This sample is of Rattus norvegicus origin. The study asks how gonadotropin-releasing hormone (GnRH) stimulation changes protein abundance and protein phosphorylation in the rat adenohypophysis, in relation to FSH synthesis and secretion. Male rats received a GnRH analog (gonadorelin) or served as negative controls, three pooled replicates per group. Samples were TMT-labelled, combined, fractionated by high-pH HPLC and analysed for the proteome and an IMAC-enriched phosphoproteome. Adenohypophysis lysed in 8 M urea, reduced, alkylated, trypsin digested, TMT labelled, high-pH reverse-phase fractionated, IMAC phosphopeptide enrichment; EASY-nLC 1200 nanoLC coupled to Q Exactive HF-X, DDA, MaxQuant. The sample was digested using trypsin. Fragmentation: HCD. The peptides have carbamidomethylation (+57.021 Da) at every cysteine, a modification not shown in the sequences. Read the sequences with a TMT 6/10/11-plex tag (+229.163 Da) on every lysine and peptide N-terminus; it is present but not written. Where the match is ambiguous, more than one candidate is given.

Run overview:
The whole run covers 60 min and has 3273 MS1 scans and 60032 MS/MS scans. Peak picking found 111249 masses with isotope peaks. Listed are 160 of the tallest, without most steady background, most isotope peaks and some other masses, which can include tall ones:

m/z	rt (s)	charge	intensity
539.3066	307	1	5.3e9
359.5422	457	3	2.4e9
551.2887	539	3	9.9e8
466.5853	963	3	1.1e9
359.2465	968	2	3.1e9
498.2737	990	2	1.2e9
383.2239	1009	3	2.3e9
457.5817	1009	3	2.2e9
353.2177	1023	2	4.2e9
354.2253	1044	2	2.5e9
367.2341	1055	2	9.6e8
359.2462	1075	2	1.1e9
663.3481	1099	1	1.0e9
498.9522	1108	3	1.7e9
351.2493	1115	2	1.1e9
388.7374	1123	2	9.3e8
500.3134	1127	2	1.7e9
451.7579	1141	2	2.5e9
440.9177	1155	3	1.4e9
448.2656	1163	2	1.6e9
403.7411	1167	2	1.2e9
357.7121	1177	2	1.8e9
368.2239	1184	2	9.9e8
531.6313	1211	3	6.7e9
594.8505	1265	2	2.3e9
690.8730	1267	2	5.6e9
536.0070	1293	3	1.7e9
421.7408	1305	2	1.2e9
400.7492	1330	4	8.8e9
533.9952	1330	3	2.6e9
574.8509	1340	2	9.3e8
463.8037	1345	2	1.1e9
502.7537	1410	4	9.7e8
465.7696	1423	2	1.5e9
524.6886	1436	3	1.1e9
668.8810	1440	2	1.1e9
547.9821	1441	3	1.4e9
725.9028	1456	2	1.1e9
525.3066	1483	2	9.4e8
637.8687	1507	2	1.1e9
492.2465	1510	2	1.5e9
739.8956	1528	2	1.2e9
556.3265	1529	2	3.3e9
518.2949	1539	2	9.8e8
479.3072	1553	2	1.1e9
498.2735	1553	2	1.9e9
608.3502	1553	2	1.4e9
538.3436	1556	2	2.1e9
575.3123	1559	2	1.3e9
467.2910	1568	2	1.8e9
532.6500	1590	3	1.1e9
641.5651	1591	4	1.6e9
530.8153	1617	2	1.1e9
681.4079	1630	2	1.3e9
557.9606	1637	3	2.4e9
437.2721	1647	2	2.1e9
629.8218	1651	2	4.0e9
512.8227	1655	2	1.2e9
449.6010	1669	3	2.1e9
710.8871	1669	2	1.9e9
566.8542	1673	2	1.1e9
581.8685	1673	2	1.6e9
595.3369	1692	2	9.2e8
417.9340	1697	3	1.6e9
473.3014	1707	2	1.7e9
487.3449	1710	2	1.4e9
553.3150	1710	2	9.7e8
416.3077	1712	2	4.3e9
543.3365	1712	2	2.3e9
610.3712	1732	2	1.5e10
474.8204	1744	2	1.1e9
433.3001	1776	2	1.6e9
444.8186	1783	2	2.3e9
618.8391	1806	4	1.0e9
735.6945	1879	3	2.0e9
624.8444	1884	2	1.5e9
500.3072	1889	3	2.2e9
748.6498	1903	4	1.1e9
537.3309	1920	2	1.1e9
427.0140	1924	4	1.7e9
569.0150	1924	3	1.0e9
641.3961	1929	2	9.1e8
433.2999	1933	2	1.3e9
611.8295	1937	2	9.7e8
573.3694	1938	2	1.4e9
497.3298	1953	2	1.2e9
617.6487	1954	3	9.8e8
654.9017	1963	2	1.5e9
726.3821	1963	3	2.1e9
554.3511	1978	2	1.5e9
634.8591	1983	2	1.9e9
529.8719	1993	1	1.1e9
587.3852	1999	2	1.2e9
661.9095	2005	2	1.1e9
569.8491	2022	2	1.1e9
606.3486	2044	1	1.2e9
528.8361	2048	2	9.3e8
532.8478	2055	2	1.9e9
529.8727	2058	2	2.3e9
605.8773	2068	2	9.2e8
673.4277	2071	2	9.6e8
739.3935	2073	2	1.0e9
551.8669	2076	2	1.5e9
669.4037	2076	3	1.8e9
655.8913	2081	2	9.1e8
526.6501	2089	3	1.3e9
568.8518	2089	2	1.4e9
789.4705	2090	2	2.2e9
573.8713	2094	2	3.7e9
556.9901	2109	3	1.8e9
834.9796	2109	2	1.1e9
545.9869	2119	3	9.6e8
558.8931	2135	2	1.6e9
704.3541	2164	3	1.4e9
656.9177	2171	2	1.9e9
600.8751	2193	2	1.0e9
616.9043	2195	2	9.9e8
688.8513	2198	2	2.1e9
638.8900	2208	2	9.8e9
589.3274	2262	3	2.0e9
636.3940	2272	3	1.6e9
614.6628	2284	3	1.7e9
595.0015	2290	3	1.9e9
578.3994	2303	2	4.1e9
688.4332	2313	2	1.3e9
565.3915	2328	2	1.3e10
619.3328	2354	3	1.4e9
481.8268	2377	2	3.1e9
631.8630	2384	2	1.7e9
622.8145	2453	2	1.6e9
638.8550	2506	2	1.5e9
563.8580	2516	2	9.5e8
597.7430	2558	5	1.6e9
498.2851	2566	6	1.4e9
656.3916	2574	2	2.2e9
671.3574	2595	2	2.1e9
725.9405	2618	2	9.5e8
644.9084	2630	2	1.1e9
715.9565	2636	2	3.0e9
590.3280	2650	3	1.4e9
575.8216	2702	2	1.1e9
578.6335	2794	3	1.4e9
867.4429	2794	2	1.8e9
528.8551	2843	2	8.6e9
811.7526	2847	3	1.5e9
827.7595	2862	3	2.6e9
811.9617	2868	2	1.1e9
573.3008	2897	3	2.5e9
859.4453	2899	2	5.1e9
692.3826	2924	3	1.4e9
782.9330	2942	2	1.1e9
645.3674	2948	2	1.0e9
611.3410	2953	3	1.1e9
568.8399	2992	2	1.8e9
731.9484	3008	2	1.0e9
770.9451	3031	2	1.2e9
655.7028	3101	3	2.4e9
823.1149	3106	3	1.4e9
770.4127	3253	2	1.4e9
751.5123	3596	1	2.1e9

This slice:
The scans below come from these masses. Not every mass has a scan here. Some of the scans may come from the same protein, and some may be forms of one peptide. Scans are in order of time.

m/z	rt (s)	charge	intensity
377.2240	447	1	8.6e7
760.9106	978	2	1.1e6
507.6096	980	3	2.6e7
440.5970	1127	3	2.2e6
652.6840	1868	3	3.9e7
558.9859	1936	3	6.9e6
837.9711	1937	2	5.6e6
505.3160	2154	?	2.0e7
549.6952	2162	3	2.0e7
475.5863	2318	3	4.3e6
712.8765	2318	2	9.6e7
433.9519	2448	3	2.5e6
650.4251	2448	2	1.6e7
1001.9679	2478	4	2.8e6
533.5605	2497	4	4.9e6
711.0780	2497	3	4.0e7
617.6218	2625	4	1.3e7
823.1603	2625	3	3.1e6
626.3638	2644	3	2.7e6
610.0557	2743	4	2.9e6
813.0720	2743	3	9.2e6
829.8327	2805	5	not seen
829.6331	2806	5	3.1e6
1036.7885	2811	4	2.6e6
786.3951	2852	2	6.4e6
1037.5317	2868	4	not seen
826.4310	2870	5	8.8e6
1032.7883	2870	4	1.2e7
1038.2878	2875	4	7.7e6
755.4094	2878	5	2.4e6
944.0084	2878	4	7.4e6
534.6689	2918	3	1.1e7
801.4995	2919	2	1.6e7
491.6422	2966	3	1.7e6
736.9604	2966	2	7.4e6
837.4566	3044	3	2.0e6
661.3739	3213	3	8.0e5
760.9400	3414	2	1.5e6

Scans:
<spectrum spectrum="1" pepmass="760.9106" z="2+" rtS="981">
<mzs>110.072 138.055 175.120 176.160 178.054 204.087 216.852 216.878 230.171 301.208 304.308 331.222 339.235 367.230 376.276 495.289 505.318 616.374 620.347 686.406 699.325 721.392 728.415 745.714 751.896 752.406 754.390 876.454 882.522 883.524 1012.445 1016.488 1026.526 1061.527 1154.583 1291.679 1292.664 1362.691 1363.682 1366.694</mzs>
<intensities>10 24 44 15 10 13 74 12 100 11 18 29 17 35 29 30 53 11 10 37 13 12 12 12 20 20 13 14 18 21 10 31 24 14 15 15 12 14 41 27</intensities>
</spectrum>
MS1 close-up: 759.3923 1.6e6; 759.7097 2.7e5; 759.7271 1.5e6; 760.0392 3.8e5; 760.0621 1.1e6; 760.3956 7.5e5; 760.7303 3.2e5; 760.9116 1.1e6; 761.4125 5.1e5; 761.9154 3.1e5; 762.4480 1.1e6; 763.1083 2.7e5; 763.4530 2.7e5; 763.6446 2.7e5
Match: HQGTFTDEK
Conf.: 99%
Peak annotations: 230.17 intact tag, 505.32 y2, 367.23 b1, 1016.49 b7, 495.29 b2, 376.28 y1, 1026.53 y7, 752.41 parent-NH3^2, 751.90 parent-H2O^2, 339.24 a1, 1154.58 y8, 721.39 y4, 620.35 y3, 110.07 imm. H

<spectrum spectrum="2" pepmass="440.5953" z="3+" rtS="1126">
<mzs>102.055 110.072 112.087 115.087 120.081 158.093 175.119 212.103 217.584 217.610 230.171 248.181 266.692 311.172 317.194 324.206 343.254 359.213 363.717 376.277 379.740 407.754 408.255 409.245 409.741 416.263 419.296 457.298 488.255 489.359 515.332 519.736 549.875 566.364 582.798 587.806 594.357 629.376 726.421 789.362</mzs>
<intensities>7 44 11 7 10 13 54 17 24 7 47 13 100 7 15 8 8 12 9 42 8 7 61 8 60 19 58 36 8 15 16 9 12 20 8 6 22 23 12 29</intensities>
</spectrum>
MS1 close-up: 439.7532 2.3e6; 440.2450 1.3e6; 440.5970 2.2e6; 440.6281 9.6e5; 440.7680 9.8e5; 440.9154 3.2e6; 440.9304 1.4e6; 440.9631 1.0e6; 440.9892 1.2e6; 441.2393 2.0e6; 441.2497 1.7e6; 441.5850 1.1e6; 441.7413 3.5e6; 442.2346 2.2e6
Match: LNHPNVVAAR
Conf.: 99%
Peak annotations: 175.12 y1, 230.17 intact tag, 110.07 imm. H, 457.30 b2, 629.38 y6, 594.36 b3, 566.36 a3, 416.26 y4, 515.33 y5, 317.19 y3, 158.09 y1-NH3, 726.42 y7, 112.09 imm. R-NH3, 363.72 y7^2, 343.25 b1, 311.17 PNV internal

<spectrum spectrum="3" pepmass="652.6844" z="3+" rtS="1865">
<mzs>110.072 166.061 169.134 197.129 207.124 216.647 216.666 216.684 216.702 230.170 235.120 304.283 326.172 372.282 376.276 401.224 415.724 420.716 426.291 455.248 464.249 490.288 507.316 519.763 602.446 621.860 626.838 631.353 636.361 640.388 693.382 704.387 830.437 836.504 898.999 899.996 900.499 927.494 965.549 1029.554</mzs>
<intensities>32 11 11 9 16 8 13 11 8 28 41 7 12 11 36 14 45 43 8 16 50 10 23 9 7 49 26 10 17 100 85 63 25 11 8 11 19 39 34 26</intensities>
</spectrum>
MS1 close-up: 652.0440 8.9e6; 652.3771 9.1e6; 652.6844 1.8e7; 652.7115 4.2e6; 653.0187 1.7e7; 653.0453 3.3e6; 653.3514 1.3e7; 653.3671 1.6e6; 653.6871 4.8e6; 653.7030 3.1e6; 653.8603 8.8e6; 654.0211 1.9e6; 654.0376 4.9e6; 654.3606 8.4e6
Match: M[Oxidation]IVDPVEPHGEMK
Conf.: 99%
Peak annotations: 640.39 b4-CH4SO, 693.38 y4, 704.39 b4, 464.25 y6^2, 415.72 y5^2, 235.12 PH internal, 927.49 y6, 376.28 y1, 965.55 b7-CH4SO, 110.07 imm. H, 230.17 intact tag, 1029.55 b7, 626.84 y9^2, 830.44 y5, 507.32 y2, 900.50 b6, 636.36 y3, 207.12 PH-CO internal, 455.25 y6-H2O^2, 326.17 PVE internal, 169.13 PV-CO internal, 836.50 b6-CH4SO, 631.35 parent-CH4SO^3, 490.29 b2, 519.76 y7-H2O^2, 197.13 PV internal, 426.29 b2-CH4SO

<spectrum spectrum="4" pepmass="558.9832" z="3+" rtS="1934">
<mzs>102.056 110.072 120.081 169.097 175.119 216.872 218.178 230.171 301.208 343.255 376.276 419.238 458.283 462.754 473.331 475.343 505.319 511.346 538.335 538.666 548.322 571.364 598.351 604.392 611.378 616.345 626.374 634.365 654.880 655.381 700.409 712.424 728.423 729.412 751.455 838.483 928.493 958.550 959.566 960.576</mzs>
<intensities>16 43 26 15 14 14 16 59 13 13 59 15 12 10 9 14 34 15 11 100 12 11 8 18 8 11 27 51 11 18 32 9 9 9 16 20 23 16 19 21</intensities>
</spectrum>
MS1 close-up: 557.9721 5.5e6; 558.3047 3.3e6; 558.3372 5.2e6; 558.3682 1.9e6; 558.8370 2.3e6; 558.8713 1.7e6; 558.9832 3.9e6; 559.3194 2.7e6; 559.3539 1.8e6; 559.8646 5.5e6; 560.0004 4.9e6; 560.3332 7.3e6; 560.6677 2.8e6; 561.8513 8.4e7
Match: APIDTSNIEEK
Conf.: 99%
Peak annotations: 376.28 y1, 230.17 intact tag, 634.37 y3, 505.32 y2, 626.37 b4, 928.49 b7, 102.06 imm. E, 511.35 b3, 301.21 b1

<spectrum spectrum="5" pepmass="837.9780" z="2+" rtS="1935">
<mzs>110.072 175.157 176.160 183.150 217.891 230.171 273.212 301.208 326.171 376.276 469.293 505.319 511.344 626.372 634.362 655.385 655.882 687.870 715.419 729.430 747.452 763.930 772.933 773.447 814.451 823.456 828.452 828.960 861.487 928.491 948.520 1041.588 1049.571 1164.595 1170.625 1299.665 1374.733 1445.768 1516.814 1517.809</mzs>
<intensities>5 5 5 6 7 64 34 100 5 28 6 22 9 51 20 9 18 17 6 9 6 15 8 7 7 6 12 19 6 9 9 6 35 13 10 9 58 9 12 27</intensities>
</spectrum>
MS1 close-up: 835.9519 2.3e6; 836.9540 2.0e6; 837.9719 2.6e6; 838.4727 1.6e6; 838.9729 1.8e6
Same neutral mass as scan 4, in a different charge state and at about the same time. Shared peaks include scan 4's b1, b3, b4, b7, y1, y2 and y3.
Match: APIDTSNIEEK
Conf.: 90%
Peak annotations: 301.21 b1, 230.17 intact tag, 1374.73 y10, 626.37 b4, 1049.57 y7, 273.21 a1, 376.28 y1, 505.32 y2, 634.36 y3, 828.96 parent-H2O^2, 687.87 y10^2, 1164.60 y8, 1170.63 b9, 1299.67 b10, 928.49 b7, 729.43 y4-H2O, 948.52 y6, 511.34 b3, 814.45 b6, 861.49 y5, 1041.59 b8, 747.45 y4, 326.17 PID internal

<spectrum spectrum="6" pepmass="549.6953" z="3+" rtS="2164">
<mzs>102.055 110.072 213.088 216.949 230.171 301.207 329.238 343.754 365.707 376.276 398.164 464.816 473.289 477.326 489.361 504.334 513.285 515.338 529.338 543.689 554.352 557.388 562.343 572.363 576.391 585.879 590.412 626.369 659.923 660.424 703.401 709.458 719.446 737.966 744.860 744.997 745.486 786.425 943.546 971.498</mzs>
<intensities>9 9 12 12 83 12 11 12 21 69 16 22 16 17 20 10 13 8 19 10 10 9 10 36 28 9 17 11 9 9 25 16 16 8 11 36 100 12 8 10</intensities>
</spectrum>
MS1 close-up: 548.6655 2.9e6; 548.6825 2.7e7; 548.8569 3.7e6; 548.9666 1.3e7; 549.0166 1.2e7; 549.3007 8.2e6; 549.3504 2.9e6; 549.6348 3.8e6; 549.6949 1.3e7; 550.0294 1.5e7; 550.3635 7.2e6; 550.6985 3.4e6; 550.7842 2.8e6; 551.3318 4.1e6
Match: VKLEELTK
Conf.: 99%
Peak annotations: 230.17 intact tag, 376.28 y1, 464.82 b4^2, 529.34 b5^2, 590.41 y3, 477.33 y2, 719.45 y4, 343.75 b2^2, 329.24 b1, 543.69 parent-H2O^3, 660.42 y7^2 iso1, 102.06 imm. E, 585.88 b6^2, 659.92 y7^2

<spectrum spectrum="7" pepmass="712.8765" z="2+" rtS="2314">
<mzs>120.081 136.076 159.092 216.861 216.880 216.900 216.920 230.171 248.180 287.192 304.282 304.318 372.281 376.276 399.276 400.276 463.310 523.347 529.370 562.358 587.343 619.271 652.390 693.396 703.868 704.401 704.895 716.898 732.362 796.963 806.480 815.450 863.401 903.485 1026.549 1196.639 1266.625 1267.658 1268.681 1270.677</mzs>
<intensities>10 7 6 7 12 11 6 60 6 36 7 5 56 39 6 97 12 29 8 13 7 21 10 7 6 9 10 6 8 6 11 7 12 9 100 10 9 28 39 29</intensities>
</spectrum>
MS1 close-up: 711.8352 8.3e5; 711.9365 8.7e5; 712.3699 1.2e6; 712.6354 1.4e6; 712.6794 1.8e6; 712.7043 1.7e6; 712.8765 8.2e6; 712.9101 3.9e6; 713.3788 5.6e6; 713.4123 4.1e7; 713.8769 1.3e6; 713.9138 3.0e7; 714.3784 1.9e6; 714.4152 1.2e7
Match: NCDLMWK
Conf.: 98%
Peak annotations: 230.17 intact tag, 376.28 y1, 619.27 b3, 562.36 y2, 863.40 b5, 806.48 y4, 732.36 b4, 693.40 y3, 159.09 imm. W, 703.87 parent-H2O^2

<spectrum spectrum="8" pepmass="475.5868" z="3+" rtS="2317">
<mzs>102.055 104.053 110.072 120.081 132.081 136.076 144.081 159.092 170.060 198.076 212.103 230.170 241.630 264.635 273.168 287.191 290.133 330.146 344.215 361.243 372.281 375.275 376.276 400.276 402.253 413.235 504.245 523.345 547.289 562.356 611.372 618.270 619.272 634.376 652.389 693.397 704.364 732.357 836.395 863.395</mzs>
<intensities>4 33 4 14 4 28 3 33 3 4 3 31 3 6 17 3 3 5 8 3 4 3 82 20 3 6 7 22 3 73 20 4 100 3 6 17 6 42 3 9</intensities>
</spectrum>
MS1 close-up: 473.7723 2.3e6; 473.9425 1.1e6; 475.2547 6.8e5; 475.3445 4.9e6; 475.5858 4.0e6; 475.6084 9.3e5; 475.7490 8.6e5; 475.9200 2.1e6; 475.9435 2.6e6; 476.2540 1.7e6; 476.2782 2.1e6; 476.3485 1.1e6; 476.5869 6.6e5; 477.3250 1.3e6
Same neutral mass as scan 7, at another charge and at about the same time. Recurring here: scan 7's b3, b4, b5, y1, y2 and y3.
Match: NCDLMWK
Conf.: 99%
Peak annotations: 619.27 b3, 376.28 y1, 562.36 y2, 732.36 b4, 104.05 imm. M, 159.09 imm. W, 230.17 intact tag, 273.17 y2-NH3^2, 693.40 y3, 863.40 b5, 344.22 b1, 504.25 b2, 704.36 a4

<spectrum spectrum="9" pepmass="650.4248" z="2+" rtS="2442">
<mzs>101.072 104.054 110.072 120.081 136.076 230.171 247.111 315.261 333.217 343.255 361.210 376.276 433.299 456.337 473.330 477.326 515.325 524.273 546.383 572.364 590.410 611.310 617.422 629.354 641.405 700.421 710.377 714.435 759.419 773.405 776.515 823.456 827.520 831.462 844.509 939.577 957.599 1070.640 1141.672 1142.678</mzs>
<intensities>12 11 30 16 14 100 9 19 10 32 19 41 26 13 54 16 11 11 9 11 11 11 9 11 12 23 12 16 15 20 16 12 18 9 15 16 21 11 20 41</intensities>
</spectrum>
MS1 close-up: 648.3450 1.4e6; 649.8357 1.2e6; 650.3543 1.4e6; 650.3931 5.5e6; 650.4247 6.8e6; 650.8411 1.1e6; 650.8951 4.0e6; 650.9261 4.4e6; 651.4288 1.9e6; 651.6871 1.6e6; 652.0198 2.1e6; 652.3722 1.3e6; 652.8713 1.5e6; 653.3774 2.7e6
Match: ILSGNLPK
Conf.: 99%
Peak annotations: 230.17 intact tag, 473.33 y2, 376.28 y1, 343.26 b1, 957.60 y7, 315.26 a1, 827.52 b6, 939.58 y7-H2O, 714.44 b5, 844.51 y6, 456.34 b2
Probably co-isolated: MYSVLTK (2+), giving 477.33 y2, 524.27 b2, 590.41 y3, 611.31 b3, 710.38 b4, 823.46 b5

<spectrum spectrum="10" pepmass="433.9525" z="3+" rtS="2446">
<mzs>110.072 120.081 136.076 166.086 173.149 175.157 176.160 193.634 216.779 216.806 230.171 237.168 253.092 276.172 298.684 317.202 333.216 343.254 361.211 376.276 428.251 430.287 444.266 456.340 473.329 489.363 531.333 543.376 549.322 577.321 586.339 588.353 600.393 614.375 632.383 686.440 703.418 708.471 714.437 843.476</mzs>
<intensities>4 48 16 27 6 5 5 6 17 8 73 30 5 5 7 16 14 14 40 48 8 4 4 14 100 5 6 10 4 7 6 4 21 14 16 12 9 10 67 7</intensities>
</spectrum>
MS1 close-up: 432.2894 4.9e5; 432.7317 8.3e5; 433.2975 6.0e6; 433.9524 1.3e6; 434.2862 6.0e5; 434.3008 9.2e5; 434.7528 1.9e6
Same neutral mass as scan 9, in a different charge state and at about the same time. Recurring here: that scan's b1, b2, b5, y1 and y2.
Match: ILSGNLPK
Conf.: 99%
Peak annotations: 473.33 y2, 230.17 intact tag, 714.44 b5, 376.28 y1, 237.17 y2^2, 600.39 b4, 343.25 b1, 456.34 b2, 686.44 a5, 543.38 b3

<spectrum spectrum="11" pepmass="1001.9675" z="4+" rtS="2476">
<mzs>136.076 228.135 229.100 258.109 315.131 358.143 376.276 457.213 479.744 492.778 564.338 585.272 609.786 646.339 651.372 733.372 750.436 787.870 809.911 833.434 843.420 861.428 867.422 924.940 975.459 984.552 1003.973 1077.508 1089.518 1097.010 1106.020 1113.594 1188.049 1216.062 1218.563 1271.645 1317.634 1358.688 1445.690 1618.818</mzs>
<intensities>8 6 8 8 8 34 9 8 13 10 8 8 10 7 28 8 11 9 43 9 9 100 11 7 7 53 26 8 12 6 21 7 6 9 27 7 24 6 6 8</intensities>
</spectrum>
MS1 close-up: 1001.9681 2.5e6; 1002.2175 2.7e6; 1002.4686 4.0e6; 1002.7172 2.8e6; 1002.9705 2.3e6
Match: QGSGSSQPMEVQEGYGFGTDDPYSSAEPHVSGMK
Conf.: 99%
Peak annotations: 861.43 b7, 984.55 y7, 809.91 y13^2, 358.14 PME internal, 651.37 y4, 1218.56 b10, 1003.97 y17^2, 1317.63 b11, 1106.02 y19^2, 1089.52 b9, 867.42 y14^2, 750.44 y5, 492.78 y7^2, 376.28 y1, 1216.06 y21^2, 833.43 a7, 843.42 b7-H2O, 136.08 imm. Y, 1077.51 y18^2, 564.34 y3, 585.27 PMEVQ internal, 1618.82 y13, 733.37 b6, 258.11 QE internal, 457.21 PMEV internal, 315.13 QEG internal, 229.10 PM internal, 646.34 b5, 924.94 y15^2, 1113.59 y8, 975.46 y16^2, 1445.69 b12, 228.14 VQ internal, 1358.69 y11, 1097.01 y19-H2O^2

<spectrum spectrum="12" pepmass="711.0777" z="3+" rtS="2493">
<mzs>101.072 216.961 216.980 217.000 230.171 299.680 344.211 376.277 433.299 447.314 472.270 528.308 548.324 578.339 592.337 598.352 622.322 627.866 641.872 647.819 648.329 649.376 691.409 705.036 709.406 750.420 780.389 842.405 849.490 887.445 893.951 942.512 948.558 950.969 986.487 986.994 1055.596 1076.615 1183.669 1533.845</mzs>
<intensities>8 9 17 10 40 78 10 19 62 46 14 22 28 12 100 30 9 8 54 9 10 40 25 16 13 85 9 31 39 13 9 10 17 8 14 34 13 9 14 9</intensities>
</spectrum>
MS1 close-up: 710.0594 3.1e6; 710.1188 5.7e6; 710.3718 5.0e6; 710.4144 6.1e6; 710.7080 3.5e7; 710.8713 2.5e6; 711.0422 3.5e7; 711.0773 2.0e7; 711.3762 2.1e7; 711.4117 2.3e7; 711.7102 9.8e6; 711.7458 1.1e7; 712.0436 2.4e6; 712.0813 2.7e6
Match: RPN[Deamidated]SGSLIQVVTTDGK
Conf.: 98%
Peak annotations: 592.34 b9^2, 750.42 y5, 299.68 b3^2, 433.30 y2, 641.87 b10^2, 230.17 intact tag, 649.38 y4, 849.49 y6, 598.35 b3, 548.32 y3, 691.41 b11^2, 528.31 b8^2, 376.28 y1, 948.56 y7, 1183.67 b9, 1055.60 b8, 942.51 b7, 1076.62 y8, 101.07 imm. Q

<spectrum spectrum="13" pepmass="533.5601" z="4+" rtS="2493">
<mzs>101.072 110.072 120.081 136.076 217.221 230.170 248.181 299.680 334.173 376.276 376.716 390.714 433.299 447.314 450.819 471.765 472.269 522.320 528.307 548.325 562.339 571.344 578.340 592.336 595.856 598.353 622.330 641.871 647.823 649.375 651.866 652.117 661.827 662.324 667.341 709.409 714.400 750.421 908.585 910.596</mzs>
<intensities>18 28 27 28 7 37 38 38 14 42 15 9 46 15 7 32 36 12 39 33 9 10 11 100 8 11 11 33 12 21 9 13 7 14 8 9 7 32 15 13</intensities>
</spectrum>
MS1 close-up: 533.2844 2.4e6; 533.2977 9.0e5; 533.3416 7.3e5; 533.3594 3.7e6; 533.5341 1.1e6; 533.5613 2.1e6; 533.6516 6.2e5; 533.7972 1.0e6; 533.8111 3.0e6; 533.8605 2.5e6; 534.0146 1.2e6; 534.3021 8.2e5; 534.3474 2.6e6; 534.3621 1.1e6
The same neutral mass as scan 12, at another charge and at about the same time. Shared peaks include scan 12's b8^2, b9^2, b10^2, y1, y2, y3, y4 and y5.
Match: RPN[Deamidated]SGSLIQVVTTDGK
Conf.: 98%
Peak annotations: 592.34 b9^2, 433.30 y2, 376.28 y1, 528.31 b8^2, 299.68 b3^2, 230.17 intact tag, 472.27 b7^2 iso1, 641.87 b10^2, 548.33 y3, 471.77 b7^2, 750.42 y5, 649.38 y4, 101.07 imm. Q, 598.35 b3

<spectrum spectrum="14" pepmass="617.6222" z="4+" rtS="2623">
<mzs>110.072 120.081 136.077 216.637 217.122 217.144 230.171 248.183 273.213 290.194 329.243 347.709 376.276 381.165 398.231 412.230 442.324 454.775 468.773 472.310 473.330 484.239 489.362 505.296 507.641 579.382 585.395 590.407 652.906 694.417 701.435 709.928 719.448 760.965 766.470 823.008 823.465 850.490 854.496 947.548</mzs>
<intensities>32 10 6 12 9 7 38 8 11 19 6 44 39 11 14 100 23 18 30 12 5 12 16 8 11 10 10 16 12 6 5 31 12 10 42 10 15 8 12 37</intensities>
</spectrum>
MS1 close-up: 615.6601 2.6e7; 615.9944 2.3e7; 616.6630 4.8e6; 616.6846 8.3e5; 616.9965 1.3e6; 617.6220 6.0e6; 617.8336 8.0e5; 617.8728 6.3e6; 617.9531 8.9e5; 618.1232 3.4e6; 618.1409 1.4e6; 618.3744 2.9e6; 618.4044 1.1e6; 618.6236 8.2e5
Match: VLHDEILNKPMETLK
Conf.: 99%
Peak annotations: 412.23 b5^2, 347.71 b4^2, 766.47 y9^2, 376.28 y1, 230.17 intact tag, 947.55 y6, 110.07 imm. H, 709.93 y8^2, 468.77 b6^2, 442.32 b2, 290.19 b3^2, 590.41 y3, 489.36 y2, 472.31 NK internal, 719.45 y4, 652.91 y7^2, 507.64 b9^3, 579.38 b3, 823.01 y10^2, 585.40 LNK internal, 760.97 b9^2, 850.49 y5, 694.42 b4, 329.24 b1, 701.44 y4-H2O

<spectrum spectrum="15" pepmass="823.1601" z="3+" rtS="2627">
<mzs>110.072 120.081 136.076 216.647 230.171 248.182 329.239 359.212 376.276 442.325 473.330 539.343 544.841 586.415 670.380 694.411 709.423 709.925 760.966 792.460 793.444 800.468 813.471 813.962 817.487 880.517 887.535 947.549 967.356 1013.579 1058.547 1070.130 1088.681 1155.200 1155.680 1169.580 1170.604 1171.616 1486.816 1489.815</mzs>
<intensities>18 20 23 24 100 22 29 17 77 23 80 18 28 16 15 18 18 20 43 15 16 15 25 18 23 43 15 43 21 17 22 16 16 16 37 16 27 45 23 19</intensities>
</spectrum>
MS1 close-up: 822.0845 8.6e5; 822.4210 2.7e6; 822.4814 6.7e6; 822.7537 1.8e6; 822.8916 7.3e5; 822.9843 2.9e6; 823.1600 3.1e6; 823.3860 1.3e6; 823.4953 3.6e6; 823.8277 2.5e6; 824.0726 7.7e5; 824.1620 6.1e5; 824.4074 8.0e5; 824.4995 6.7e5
The same neutral mass as scan 14, in a different charge state and at about the same time. The peaks in common include that scan's b1, b2, b4, b9^2, y1, y6 and y8^2.
Match: VLHDEILNKPMETLK
Conf.: 90%
Peak annotations: 230.17 intact tag, 376.28 y1, 947.55 y6, 760.97 b9^2, 329.24 b1, 817.49 parent-NH3^3, 442.33 b2, 709.93 y8^2, 694.41 b4, 110.07 imm. H, 1013.58 y13^2, 1070.13 y14^2, 887.54 y11^2

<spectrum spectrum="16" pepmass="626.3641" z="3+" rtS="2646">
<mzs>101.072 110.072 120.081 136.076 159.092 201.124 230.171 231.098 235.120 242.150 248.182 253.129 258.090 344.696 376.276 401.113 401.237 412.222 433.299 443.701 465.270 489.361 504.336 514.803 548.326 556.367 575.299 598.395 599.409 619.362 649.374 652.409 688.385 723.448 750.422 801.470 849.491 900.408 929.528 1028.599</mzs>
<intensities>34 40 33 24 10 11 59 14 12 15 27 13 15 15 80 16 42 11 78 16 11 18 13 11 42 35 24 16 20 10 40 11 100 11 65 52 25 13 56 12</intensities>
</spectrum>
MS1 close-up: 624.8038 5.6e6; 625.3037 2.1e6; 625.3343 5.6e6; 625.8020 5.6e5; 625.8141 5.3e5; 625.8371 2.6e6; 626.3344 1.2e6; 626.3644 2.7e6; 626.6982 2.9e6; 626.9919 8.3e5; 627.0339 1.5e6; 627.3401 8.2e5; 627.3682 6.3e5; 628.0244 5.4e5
Relative to scan 12, the neutral mass is about 254.14 Da lighter. Recurring here: that scan's y1, y2, y3, y4, y5 and y6. Shifted by that mass: scan 12's b7 to 688.39 (b5 here), b8 to 801.47 (b6 here), b9 to 929.53 (b7 here).
Match: NSGSLIQVVTTDGK
Conf.: 99%
Peak annotations: 688.39 b5, 376.28 y1, 433.30 y2, 750.42 y5, 230.17 intact tag, 929.53 b7, 801.47 b6, 548.33 y3, 649.37 y4, 101.07 imm. Q, 849.49 y6, 575.30 b4, 242.15 IQ internal, 1028.60 b8, 201.12 SL internal

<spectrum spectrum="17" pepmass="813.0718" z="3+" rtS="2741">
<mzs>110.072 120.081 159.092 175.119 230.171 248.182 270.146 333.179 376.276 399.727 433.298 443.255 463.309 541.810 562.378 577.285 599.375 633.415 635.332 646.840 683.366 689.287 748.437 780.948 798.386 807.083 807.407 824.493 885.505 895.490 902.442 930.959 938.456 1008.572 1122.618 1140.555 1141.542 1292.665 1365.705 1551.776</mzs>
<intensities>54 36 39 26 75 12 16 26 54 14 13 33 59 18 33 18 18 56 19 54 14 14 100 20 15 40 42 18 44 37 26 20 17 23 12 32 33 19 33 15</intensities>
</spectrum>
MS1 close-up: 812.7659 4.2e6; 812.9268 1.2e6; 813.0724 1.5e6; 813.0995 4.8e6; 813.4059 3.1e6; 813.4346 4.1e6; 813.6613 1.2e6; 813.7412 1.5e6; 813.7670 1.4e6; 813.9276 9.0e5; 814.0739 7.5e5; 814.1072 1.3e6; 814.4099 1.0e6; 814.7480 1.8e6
Match: MTDSFTEQADQVTAEVGK + a sodium ion in place of a proton (+21.982 Da) (site open)
Conf.: 20%
Next best: AAARPQRTMASGSMAASEEER via the M+1 peak 5%
Peak annotations (best match): 230.17 intact tag, 376.28 y1, 807.41 parent-NH3^3, 120.08 imm. F, 930.96 y15^2, 577.29 b3, 433.30 y2

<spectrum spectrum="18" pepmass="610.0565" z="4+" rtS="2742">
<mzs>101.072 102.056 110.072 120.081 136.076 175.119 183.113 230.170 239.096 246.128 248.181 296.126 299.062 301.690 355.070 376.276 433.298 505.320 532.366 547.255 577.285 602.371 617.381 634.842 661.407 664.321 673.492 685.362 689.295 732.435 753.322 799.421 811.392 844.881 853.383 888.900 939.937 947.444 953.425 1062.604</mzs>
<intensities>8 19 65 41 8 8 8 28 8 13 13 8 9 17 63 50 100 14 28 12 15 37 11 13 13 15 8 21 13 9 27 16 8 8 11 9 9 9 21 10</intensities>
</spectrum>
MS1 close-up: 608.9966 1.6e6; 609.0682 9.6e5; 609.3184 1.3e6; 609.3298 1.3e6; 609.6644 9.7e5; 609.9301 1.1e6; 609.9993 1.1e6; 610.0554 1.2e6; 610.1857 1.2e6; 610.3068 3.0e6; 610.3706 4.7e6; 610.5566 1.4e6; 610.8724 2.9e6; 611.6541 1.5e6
Match: MTDSFTEQADQVTAEVGK with a sodium ion in place of a proton (+21.982 Da) (unlocalised)
Conf.: 90%
Peak annotations: 433.30 y2, 376.28 y1, 120.08 imm. F, 532.37 y3, 230.17 intact tag, 102.06 imm. E, 577.29 b3, 664.32 b4, 661.41 y4, 634.84 y10^2, 732.44 y5, 811.39 b5, 101.07 imm. Q

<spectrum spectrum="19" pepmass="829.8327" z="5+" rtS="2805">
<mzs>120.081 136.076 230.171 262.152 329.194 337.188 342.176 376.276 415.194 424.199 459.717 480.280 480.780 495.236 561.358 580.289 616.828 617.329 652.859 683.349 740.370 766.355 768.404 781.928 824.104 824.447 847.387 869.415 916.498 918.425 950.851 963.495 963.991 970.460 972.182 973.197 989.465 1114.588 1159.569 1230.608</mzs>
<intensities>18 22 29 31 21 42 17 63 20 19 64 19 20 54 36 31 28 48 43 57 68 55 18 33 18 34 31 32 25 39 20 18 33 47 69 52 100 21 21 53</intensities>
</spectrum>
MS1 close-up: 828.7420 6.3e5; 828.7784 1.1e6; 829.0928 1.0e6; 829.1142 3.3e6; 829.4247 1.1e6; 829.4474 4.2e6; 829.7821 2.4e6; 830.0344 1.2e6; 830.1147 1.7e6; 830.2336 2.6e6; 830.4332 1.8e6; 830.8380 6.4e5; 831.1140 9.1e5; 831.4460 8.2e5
Match: EEETEAAIGAPPAAPEGPETKPVLM[Oxidation]ALTEGPGAEGPR via the M+1 peak
Conf.: 50%
Next best: EEETEAAIGAP[Oxidation]PAAPEGPETKPVLMALTEGPGAEGPR via the M+1 peak 5%; EEETEAAIGAPP[Oxidation]AAPEGPETKPVLMALTEGPGAEGPR via the M+1 peak 5%; EEETEAAIGAPPAAPEGPETKP[Oxidation]VLMALTEGPGAEGPR via the M+1 peak 5%
Peak annotations (best match): 989.47 b7, 972.18 y27^3, 740.37 y8, 683.35 y7, 1230.61 b10, 970.46 y10, 337.19 APPA internal, 918.43 b6, 869.42 y9, 847.39 b5, 230.17 intact tag, 1159.57 b9, 329.19 y3, 342.18 y7^2

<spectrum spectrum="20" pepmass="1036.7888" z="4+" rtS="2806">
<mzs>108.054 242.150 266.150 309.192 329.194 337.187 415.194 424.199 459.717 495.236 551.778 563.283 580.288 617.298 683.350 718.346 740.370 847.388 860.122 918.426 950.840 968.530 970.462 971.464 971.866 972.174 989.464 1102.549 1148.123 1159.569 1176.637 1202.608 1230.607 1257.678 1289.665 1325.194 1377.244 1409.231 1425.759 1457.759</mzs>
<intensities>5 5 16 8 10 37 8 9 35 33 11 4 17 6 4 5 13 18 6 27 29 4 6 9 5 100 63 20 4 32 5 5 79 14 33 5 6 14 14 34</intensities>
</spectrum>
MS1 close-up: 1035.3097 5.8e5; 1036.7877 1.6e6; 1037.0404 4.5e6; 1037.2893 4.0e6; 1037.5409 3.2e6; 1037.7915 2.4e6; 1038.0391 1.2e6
Match: EEETEAAIGAPPAAPEGPETKPVLM[Oxidation]ALTEGPGAEGPR
Conf.: 90%
Peak annotations: 972.17 y27^3, 1230.61 b10, 989.46 b7, 337.19 APPA internal, 1457.76 y27^2, 1289.67 y23^2, 1159.57 b9, 918.43 b6, 1102.55 b8, 847.39 b5, 266.15 APP internal, 1257.68 y23-CH4SO^2, 1425.76 y27-CH4SO^2, 1409.23 y26^2, 740.37 y8, 329.19 y3, 860.12 y23^3, 970.46 y10, 1377.24 y26-CH4SO^2, 617.30 b3, 1176.64 y21^2, 1202.61 a10, 718.35 b4, 1325.19 y24^2, 242.15 AIG internal, 683.35 y7, 563.28 PPAAPE internal, 1148.12 y20^2

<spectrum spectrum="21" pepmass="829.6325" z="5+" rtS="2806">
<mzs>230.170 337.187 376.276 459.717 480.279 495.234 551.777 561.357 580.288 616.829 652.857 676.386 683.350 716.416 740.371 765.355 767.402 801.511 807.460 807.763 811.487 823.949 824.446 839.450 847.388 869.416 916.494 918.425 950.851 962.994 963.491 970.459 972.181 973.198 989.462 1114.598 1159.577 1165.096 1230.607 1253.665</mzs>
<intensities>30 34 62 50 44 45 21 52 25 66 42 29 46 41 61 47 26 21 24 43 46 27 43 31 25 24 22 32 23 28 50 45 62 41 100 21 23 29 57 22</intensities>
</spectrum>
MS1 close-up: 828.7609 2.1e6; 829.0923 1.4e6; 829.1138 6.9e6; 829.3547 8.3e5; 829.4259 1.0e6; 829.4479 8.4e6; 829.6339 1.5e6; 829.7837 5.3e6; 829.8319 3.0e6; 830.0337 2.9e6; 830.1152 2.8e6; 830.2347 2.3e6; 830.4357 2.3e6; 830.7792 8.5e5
The same neutral mass as scan 20, at another charge and at about the same time. Shared peaks include that scan's b6, b7, b9, b10, y7, y8, y10 and y27^3.
Match: EEETEAAIGAPPAAPEGPETKPVLM[Oxidation]ALTEGPGAEGPR
Conf.: 90%
Peak annotations: 989.46 b7, 972.18 y27^3, 740.37 y8, 1230.61 b10, 683.35 y7, 970.46 y10, 337.19 APPA internal, 918.43 b6, 230.17 intact tag, 847.39 b5, 869.42 y9, 1159.58 b9

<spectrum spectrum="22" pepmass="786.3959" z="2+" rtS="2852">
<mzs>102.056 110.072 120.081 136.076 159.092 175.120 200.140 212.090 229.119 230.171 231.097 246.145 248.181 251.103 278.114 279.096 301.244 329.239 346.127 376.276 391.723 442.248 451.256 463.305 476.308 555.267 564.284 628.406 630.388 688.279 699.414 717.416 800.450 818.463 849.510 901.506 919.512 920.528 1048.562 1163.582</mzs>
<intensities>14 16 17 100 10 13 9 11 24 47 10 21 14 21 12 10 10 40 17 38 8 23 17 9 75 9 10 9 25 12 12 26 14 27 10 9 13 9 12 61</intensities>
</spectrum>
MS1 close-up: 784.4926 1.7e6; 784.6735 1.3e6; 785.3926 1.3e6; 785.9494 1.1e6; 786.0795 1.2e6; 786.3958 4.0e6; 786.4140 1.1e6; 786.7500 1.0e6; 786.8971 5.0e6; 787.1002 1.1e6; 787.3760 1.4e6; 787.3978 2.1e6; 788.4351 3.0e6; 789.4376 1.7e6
Match: VFPGSTTEDYNL
Conf.: 99%
Peak annotations: 136.08 imm. Y, 476.31 b2, 1163.58 b9, 230.17 intact tag, 329.24 b1, 818.46 b6, 717.42 b5, 630.39 b4, 229.12 y2-NH3, 251.10 DY-CO internal, 246.15 y2, 120.08 imm. F, 346.13 TED internal, 102.06 imm. E, 800.45 b6-H2O, 919.51 b7, 278.11 YN internal, 1048.56 b8, 231.10 TE internal, 301.24 a1, 279.10 DY internal, 901.51 b7-H2O

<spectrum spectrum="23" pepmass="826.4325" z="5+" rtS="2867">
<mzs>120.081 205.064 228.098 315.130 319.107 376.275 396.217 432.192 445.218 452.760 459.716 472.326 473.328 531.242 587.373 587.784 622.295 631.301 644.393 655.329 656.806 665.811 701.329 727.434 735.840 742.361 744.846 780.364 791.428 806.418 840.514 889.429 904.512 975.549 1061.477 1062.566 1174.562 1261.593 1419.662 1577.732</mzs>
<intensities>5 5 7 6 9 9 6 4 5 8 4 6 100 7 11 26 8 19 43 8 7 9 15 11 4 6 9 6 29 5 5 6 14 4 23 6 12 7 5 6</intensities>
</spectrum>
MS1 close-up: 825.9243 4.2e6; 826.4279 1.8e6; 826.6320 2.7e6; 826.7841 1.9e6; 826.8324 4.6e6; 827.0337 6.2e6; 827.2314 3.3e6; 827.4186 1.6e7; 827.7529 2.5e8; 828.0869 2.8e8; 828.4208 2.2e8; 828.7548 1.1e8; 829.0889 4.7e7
Match: EEETEAAIGAPPAAPEGPETKPVLMALTEGPGAEGPR
Conf.: 60%
Peak annotations: no ion series assigned

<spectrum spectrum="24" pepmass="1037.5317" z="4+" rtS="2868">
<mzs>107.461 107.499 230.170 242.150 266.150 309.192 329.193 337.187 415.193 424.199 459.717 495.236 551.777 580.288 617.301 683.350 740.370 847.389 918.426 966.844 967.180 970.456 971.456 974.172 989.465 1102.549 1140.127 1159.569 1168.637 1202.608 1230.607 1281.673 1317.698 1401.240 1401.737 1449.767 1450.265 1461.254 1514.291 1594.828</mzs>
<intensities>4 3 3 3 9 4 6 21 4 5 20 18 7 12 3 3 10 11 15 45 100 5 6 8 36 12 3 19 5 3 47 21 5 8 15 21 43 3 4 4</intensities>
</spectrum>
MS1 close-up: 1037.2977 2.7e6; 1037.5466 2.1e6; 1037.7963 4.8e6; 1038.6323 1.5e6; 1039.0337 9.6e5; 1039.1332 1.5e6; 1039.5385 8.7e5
Match: EEETEAAIGAP[Oxidation]PAAPEGPETKPVLMALTEGPGAEGPR via the M+3 peak
Conf.: 70%
Next best: EEETEAAIGAPP[Oxidation]AAPEGPETKPVLMALTEGPGAEGPR via the M+3 peak 15%
Peak annotations (best match): 1230.61 b10, 989.47 b7, 337.19 PAAP internal, 1281.67 y23^2, 1159.57 b9, 1401.74 y26^2 iso1, 918.43 b6, 1102.55 b8, 847.39 b5, 740.37 y8, 1401.24 y26^2, 971.46 b7-H2O, 329.19 y3, 970.46 y10, 1168.64 y21^2, 1594.83 y16, 242.15 AIG internal, 617.30 b3, 230.17 intact tag, 683.35 y7, 1202.61 a10, 1140.13 y20^2

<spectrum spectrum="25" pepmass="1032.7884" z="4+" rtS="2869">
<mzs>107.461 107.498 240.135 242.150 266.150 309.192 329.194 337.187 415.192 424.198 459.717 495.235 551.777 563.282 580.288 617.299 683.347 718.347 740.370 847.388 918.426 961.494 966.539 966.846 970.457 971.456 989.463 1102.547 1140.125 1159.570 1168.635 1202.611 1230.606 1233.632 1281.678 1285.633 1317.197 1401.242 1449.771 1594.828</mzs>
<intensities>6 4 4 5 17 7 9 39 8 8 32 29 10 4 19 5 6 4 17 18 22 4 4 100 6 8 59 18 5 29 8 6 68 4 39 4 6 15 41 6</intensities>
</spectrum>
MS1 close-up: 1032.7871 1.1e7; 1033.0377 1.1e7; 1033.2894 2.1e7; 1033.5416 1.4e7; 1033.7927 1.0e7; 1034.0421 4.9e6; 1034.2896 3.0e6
Against scan 20, the neutral mass is about 16.00 Da lighter. Recurring here: that scan's b7, b8, b9, b10, y3, y7, y8 and y10. Moved by the same mass, divided by the ion's charge: that scan's y20^2 to 1140.13, y21^2 to 1168.64, y23^2 to 1281.68, y24^2 to 1317.20, y26^2 to 1401.24.
Match: EEETEAAIGAPPAAPEGPETKPVLMALTEGPGAEGPR
Conf.: 99%
Peak annotations: 966.85 y27^3, 1230.61 b10, 989.46 b7, 1449.77 y27^2, 1281.68 y23^2, 337.19 APPA internal, 1159.57 b9, 918.43 b6, 847.39 b5, 1102.55 b8, 266.15 APP internal, 740.37 y8, 1401.24 y26^2, 329.19 y3, 971.46 b7-H2O, 1168.64 y21^2, 1317.20 y24^2, 1594.83 y16, 970.46 y10, 683.35 y7, 1202.61 a10, 617.30 b3, 242.15 AIG internal, 1140.13 y20^2, 563.28 PPAAPE internal, 718.35 b4, 1285.63 y13, 240.14 PAA internal

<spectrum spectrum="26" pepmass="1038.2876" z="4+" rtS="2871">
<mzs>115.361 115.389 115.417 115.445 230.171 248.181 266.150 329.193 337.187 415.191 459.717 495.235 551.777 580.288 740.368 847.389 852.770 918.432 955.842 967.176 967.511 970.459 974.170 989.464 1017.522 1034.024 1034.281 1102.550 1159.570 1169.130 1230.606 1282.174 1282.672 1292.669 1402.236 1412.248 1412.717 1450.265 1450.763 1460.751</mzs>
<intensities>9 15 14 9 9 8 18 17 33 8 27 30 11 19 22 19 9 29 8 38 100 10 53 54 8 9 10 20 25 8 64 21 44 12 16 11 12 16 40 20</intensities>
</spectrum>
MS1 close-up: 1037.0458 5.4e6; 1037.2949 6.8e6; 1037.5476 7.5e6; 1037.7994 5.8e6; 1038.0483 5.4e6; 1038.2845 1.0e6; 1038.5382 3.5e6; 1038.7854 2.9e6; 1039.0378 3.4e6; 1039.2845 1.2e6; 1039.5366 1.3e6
Match: EEETEAAIGAPPAAPEGPETKPVLMALTEGPGAEGPR plus a sodium ion in place of a proton (+21.982 Da), site not determined
Conf.: 40%
Peak annotations: 1230.61 b10, 989.46 b7, 974.17 y27^3, 337.19 APPA internal, 918.43 b6, 1159.57 b9, 740.37 y8, 1102.55 b8, 1460.75 y27^2, 847.39 b5, 266.15 APP internal, 329.19 y3, 1292.67 y23^2, 970.46 y10, 1034.28 parent-NH3^4 iso1, 230.17 intact tag, 1034.02 parent-NH3^4

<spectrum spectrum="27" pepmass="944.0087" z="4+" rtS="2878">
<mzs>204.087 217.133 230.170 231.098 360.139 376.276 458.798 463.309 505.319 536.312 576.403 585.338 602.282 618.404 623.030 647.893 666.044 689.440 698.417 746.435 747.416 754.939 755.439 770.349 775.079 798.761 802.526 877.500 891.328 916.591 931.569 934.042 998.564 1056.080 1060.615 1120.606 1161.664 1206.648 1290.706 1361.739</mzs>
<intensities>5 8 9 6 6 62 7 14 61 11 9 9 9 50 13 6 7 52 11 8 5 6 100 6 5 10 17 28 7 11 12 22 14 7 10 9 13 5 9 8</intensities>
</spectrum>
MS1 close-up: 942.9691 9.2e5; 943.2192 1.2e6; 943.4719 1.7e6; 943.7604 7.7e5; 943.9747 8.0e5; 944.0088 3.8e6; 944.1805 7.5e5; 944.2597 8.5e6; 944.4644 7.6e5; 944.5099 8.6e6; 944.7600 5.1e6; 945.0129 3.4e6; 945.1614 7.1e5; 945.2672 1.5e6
Match: KLESPPPSTNPFLEDETAAETEELALEK
Conf.: 99%
Peak annotations: 755.44 b10^2, 376.28 y1, 505.32 y2, 689.44 y4, 618.40 y3, 877.50 b12^2, 934.04 b13^2, 802.53 y5, 998.56 b14^2, 1161.66 y8, 931.57 y6, 916.59 b4, 698.42 b9^2, 1060.62 y7, 230.17 intact tag, 1120.61 b16^2, 602.28 PFLED internal, 1290.71 y9, 1361.74 y10, 746.44 b10-H2O^2, 458.80 b4^2, 1056.08 b15^2, 360.14 ETE internal, 647.89 b8^2, 231.10 ET internal, 1206.65 b18^2

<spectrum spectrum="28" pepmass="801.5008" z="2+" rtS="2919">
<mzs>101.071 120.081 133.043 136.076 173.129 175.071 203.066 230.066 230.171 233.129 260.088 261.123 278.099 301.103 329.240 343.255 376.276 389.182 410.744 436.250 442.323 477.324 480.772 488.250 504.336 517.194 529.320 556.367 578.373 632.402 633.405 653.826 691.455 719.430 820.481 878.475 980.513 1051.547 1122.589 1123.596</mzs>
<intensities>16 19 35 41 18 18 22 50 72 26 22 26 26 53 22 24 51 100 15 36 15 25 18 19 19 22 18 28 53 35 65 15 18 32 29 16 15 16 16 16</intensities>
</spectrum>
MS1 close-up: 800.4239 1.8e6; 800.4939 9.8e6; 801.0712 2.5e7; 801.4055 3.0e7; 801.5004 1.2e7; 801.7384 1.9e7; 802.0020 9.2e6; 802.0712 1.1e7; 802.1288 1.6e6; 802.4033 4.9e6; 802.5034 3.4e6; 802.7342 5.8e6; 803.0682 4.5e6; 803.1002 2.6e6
Match: VAEITELIQK
Conf.: 90%
Peak annotations: 230.17 intact tag, 376.28 y1, 329.24 b1, 504.34 y2, 529.32 b3, 101.07 imm. Q

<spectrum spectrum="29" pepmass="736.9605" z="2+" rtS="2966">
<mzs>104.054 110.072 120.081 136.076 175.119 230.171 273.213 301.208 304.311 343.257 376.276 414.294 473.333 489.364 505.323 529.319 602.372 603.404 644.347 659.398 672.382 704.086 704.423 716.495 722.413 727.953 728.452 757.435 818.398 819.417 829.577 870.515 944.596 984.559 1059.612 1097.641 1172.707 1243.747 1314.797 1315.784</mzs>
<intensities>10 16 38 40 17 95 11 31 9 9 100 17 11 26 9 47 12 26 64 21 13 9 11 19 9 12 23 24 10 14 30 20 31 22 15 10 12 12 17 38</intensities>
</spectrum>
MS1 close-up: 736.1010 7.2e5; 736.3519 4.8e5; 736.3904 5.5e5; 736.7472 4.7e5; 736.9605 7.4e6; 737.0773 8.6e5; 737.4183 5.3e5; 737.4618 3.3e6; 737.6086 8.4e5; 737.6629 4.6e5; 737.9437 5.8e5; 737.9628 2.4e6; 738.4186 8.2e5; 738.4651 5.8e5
Match: ALDDILNLK
Conf.: 99%
Peak annotations: 376.28 y1, 230.17 intact tag, 644.35 b4, 529.32 b3, 301.21 b1, 944.60 y6, 829.58 y5, 603.40 y3, 489.36 y2, 757.44 b5, 728.45 parent-NH3^2, 984.56 b7, 870.52 b6, 716.50 y4, 414.29 b2, 1059.61 y7, 1172.71 y8, 727.95 parent-H2O^2, 273.21 a1, 1097.64 b8

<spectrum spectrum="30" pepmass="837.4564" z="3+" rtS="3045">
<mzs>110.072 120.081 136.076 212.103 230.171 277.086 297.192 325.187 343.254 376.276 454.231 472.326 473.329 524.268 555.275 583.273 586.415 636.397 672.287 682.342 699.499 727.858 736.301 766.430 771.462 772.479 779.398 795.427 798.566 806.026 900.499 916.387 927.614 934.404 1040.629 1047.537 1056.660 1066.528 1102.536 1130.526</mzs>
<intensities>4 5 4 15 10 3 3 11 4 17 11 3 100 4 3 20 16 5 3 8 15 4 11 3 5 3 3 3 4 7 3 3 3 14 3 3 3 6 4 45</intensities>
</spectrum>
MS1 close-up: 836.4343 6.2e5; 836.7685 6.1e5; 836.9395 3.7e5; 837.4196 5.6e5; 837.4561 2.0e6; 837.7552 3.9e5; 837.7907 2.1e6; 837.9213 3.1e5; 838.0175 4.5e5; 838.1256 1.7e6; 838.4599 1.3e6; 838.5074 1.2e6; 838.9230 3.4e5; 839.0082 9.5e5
Match: DM[Oxidation]EDPTPVPNIEEVLLPK
Conf.: 99%
Peak annotations: 473.33 y2, 1130.53 b8, 583.27 PNIEE internal, 376.28 y1, 586.42 y3, 212.10 PN internal, 699.50 y4, 934.40 b6, 454.23 PNIE internal, 736.30 b4, 325.19 PNI internal, 230.17 intact tag, 682.34 PNIEEV internal, 1066.53 b8-CH4SO, 1102.54 a8, 798.57 y5, 916.39 b6-H2O, 1056.66 y7, 927.61 y6, 277.09 M[Oxidation]E internal

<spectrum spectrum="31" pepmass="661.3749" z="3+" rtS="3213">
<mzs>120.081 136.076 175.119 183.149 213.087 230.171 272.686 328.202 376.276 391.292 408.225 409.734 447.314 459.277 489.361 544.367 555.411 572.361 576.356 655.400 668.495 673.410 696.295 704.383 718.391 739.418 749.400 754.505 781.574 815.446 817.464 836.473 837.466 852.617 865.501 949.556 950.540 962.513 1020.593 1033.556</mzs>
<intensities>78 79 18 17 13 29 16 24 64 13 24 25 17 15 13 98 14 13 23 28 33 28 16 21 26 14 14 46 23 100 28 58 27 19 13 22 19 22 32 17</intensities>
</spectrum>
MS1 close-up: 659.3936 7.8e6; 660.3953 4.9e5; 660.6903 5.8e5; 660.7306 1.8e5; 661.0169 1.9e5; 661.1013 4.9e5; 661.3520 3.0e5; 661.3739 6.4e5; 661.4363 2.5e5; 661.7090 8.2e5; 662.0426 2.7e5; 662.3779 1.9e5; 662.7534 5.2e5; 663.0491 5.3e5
Match: TQITYLAFPGEMLLR
Conf.: 99%
Peak annotations: 815.45 y7, 544.37 a3, 136.08 imm. Y, 120.08 imm. F, 836.47 b5, 1020.59 b7, 230.17 intact tag, 673.41 b4, 655.40 b4-H2O, 718.39 y6, 408.23 y7^2, 962.51 y8, 949.56 b6, 175.12 y1, 1033.56 y9, 459.28 b2, 572.36 b3

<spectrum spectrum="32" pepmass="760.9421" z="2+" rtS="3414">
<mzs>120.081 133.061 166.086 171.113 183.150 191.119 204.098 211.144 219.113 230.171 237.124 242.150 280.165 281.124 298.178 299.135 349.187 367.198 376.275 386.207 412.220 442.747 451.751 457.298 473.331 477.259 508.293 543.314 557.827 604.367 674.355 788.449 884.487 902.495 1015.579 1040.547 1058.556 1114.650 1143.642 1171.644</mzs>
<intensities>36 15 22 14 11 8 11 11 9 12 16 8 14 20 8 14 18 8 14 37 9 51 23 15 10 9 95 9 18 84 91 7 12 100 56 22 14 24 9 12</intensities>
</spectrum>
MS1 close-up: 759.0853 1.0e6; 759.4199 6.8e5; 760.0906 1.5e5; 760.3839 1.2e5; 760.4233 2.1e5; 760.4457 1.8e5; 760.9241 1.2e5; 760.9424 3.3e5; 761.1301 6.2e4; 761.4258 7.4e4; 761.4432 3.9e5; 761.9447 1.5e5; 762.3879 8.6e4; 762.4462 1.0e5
Match: NLFPSNLVVAAF
Conf.: 99%
Peak annotations: 902.50 b6, 604.37 b3, 1015.58 b7, 120.08 imm. F, 1114.65 b8, 166.09 y1, 281.12 PSN-H2O internal, 237.12 y2, 457.30 b2, 299.14 PSN internal, 230.17 intact tag, 884.49 b6-H2O, 219.11 y2-H2O, 412.22 PSNL internal, 242.15 VAA internal, 788.45 b5

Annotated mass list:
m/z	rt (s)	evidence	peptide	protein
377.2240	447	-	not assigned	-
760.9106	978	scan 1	HQGTFTDEK	Smarcc1
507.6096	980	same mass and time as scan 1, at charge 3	HQGTFTDEK	Smarcc1
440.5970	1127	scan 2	LNHPNVVAAR	Ikbkb
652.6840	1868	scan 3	M[Oxidation]IVDPVEPHGEMK	Trim28
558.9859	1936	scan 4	APIDTSNIEEK	Exosc9
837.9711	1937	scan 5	APIDTSNIEEK	Exosc9
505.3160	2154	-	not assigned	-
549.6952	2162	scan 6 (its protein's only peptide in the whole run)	VKLEELTK	Tmem120a (rests on one peptide)
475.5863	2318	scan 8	NCDLMWK	Qdpr
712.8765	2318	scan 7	NCDLMWK	Qdpr
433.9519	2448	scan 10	ILSGNLPK	Vps53
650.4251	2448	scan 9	ILSGNLPK	Vps53
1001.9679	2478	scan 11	QGSGSSQPMEVQEGYGFGTDDPYSSAEPHVSGMK	Trim28
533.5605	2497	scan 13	RPN[Deamidated]SGSLIQVVTTDGK	Qdpr
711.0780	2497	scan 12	RPN[Deamidated]SGSLIQVVTTDGK	Qdpr
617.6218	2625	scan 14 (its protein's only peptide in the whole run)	VLHDEILNKPMETLK	Slc35a3 (rests on one peptide)
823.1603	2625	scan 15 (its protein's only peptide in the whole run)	VLHDEILNKPMETLK	Slc35a3 (rests on one peptide)
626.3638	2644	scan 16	NSGSLIQVVTTDGK	Qdpr
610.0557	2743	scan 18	MTDSFTEQADQVTAEVGK with a sodium ion in place of a proton (+21.982 Da) (unlocalised)	Qdpr
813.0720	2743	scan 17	MTDSFTEQADQVTAEVGK with a sodium ion in place of a proton (+21.982 Da); the site is not settled (only a guess)	Qdpr, if the peptide is right
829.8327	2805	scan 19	EEETEAAIGAPPAAPEGPETKPVLM[Oxidation]ALTEGPGAEGPR via the M+1 peak (uncertain)	Trim28, if the peptide is right
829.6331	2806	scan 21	EEETEAAIGAPPAAPEGPETKPVLM[Oxidation]ALTEGPGAEGPR	Trim28
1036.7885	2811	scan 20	EEETEAAIGAPPAAPEGPETKPVLM[Oxidation]ALTEGPGAEGPR	Trim28
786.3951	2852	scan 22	VFPGSTTEDYNL	Trim28
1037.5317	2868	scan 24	EEETEAAIGAP[Oxidation]PAAPEGPETKPVLMALTEGPGAEGPR via the M+3 peak (site uncertain)	Trim28
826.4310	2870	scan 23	EEETEAAIGAPPAAPEGPETKPVLMALTEGPGAEGPR (uncertain)	Trim28, if the peptide is right
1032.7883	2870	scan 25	EEETEAAIGAPPAAPEGPETKPVLMALTEGPGAEGPR	Trim28
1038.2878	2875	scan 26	EEETEAAIGAPPAAPEGPETKPVLMALTEGPGAEGPR and a sodium ion in place of a proton (+21.982 Da), position not fixed by the fragments (only a guess)	Trim28, if the peptide is right
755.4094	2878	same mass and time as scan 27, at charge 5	KLESPPPSTNPFLEDETAAETEELALEK	Vps53
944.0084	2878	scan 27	KLESPPPSTNPFLEDETAAETEELALEK	Vps53
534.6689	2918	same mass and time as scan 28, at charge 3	VAEITELIQK	Exosc9
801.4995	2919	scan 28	VAEITELIQK	Exosc9
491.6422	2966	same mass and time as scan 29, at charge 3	ALDDILNLK	Ikbkb
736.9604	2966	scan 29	ALDDILNLK	Ikbkb
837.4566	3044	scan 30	DM[Oxidation]EDPTPVPNIEEVLLPK	Smarcc1
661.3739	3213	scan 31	TQITYLAFPGEMLLR	Slc1a4
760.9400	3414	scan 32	NLFPSNLVVAAF	Slc1a4

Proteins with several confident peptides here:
- Scans 1 and 30: 2 peptides of SWI/SNF related, matrix associated, actin dependent regulator of chromatin, subfamily c, member 1 (Predicted), isoform CRA_a (Smarcc1, A6I3D4). These scans cover residues 190-198 and 369-386 of its 1102 residues.
- Scans 2 and 29: 2 peptides of Inhibitor of nuclear factor kappa-B kinase subunit beta (Ikbkb, Q9QY78). These scans cover residues 68-77 and 302-310 of its 757 residues.
- Scans 3, 11, 20, 21, 22, 24 and 25: 4 peptides of Transcription intermediary factor 1-beta (Trim28, O08629). These scans cover residues 380-392, 437-470, 509-520 and 556-592 of its 835 residues. Scans 19, 23 and 26 may belong here too.
- Scans 4, 5 and 28: 2 peptides of Exosome complex component RRP45 (Exosc9, Q4QR75). These scans cover residues 258-267 and 301-311 of its 437 residues.
- Scans 7, 8, 12, 13, 16 and 18: 4 peptides of Dihydropteridine reductase (Qdpr, P11348). These scans cover residues 53-70, 100-106 and 218-233 of its 241 residues. Scan 17 may belong here too.
- Scans 9, 10 and 27: 2 peptides of Vacuolar protein sorting-associated protein 53 homolog (Vps53, A6HGU5). These scans cover residues 374-401 and 512-519 of its 832 residues.
- Scans 31 and 32: 2 peptides of Amino acid transporter (Slc1a4, A6JQ21). These scans cover residues 67-81 and 174-185 of its 529 residues.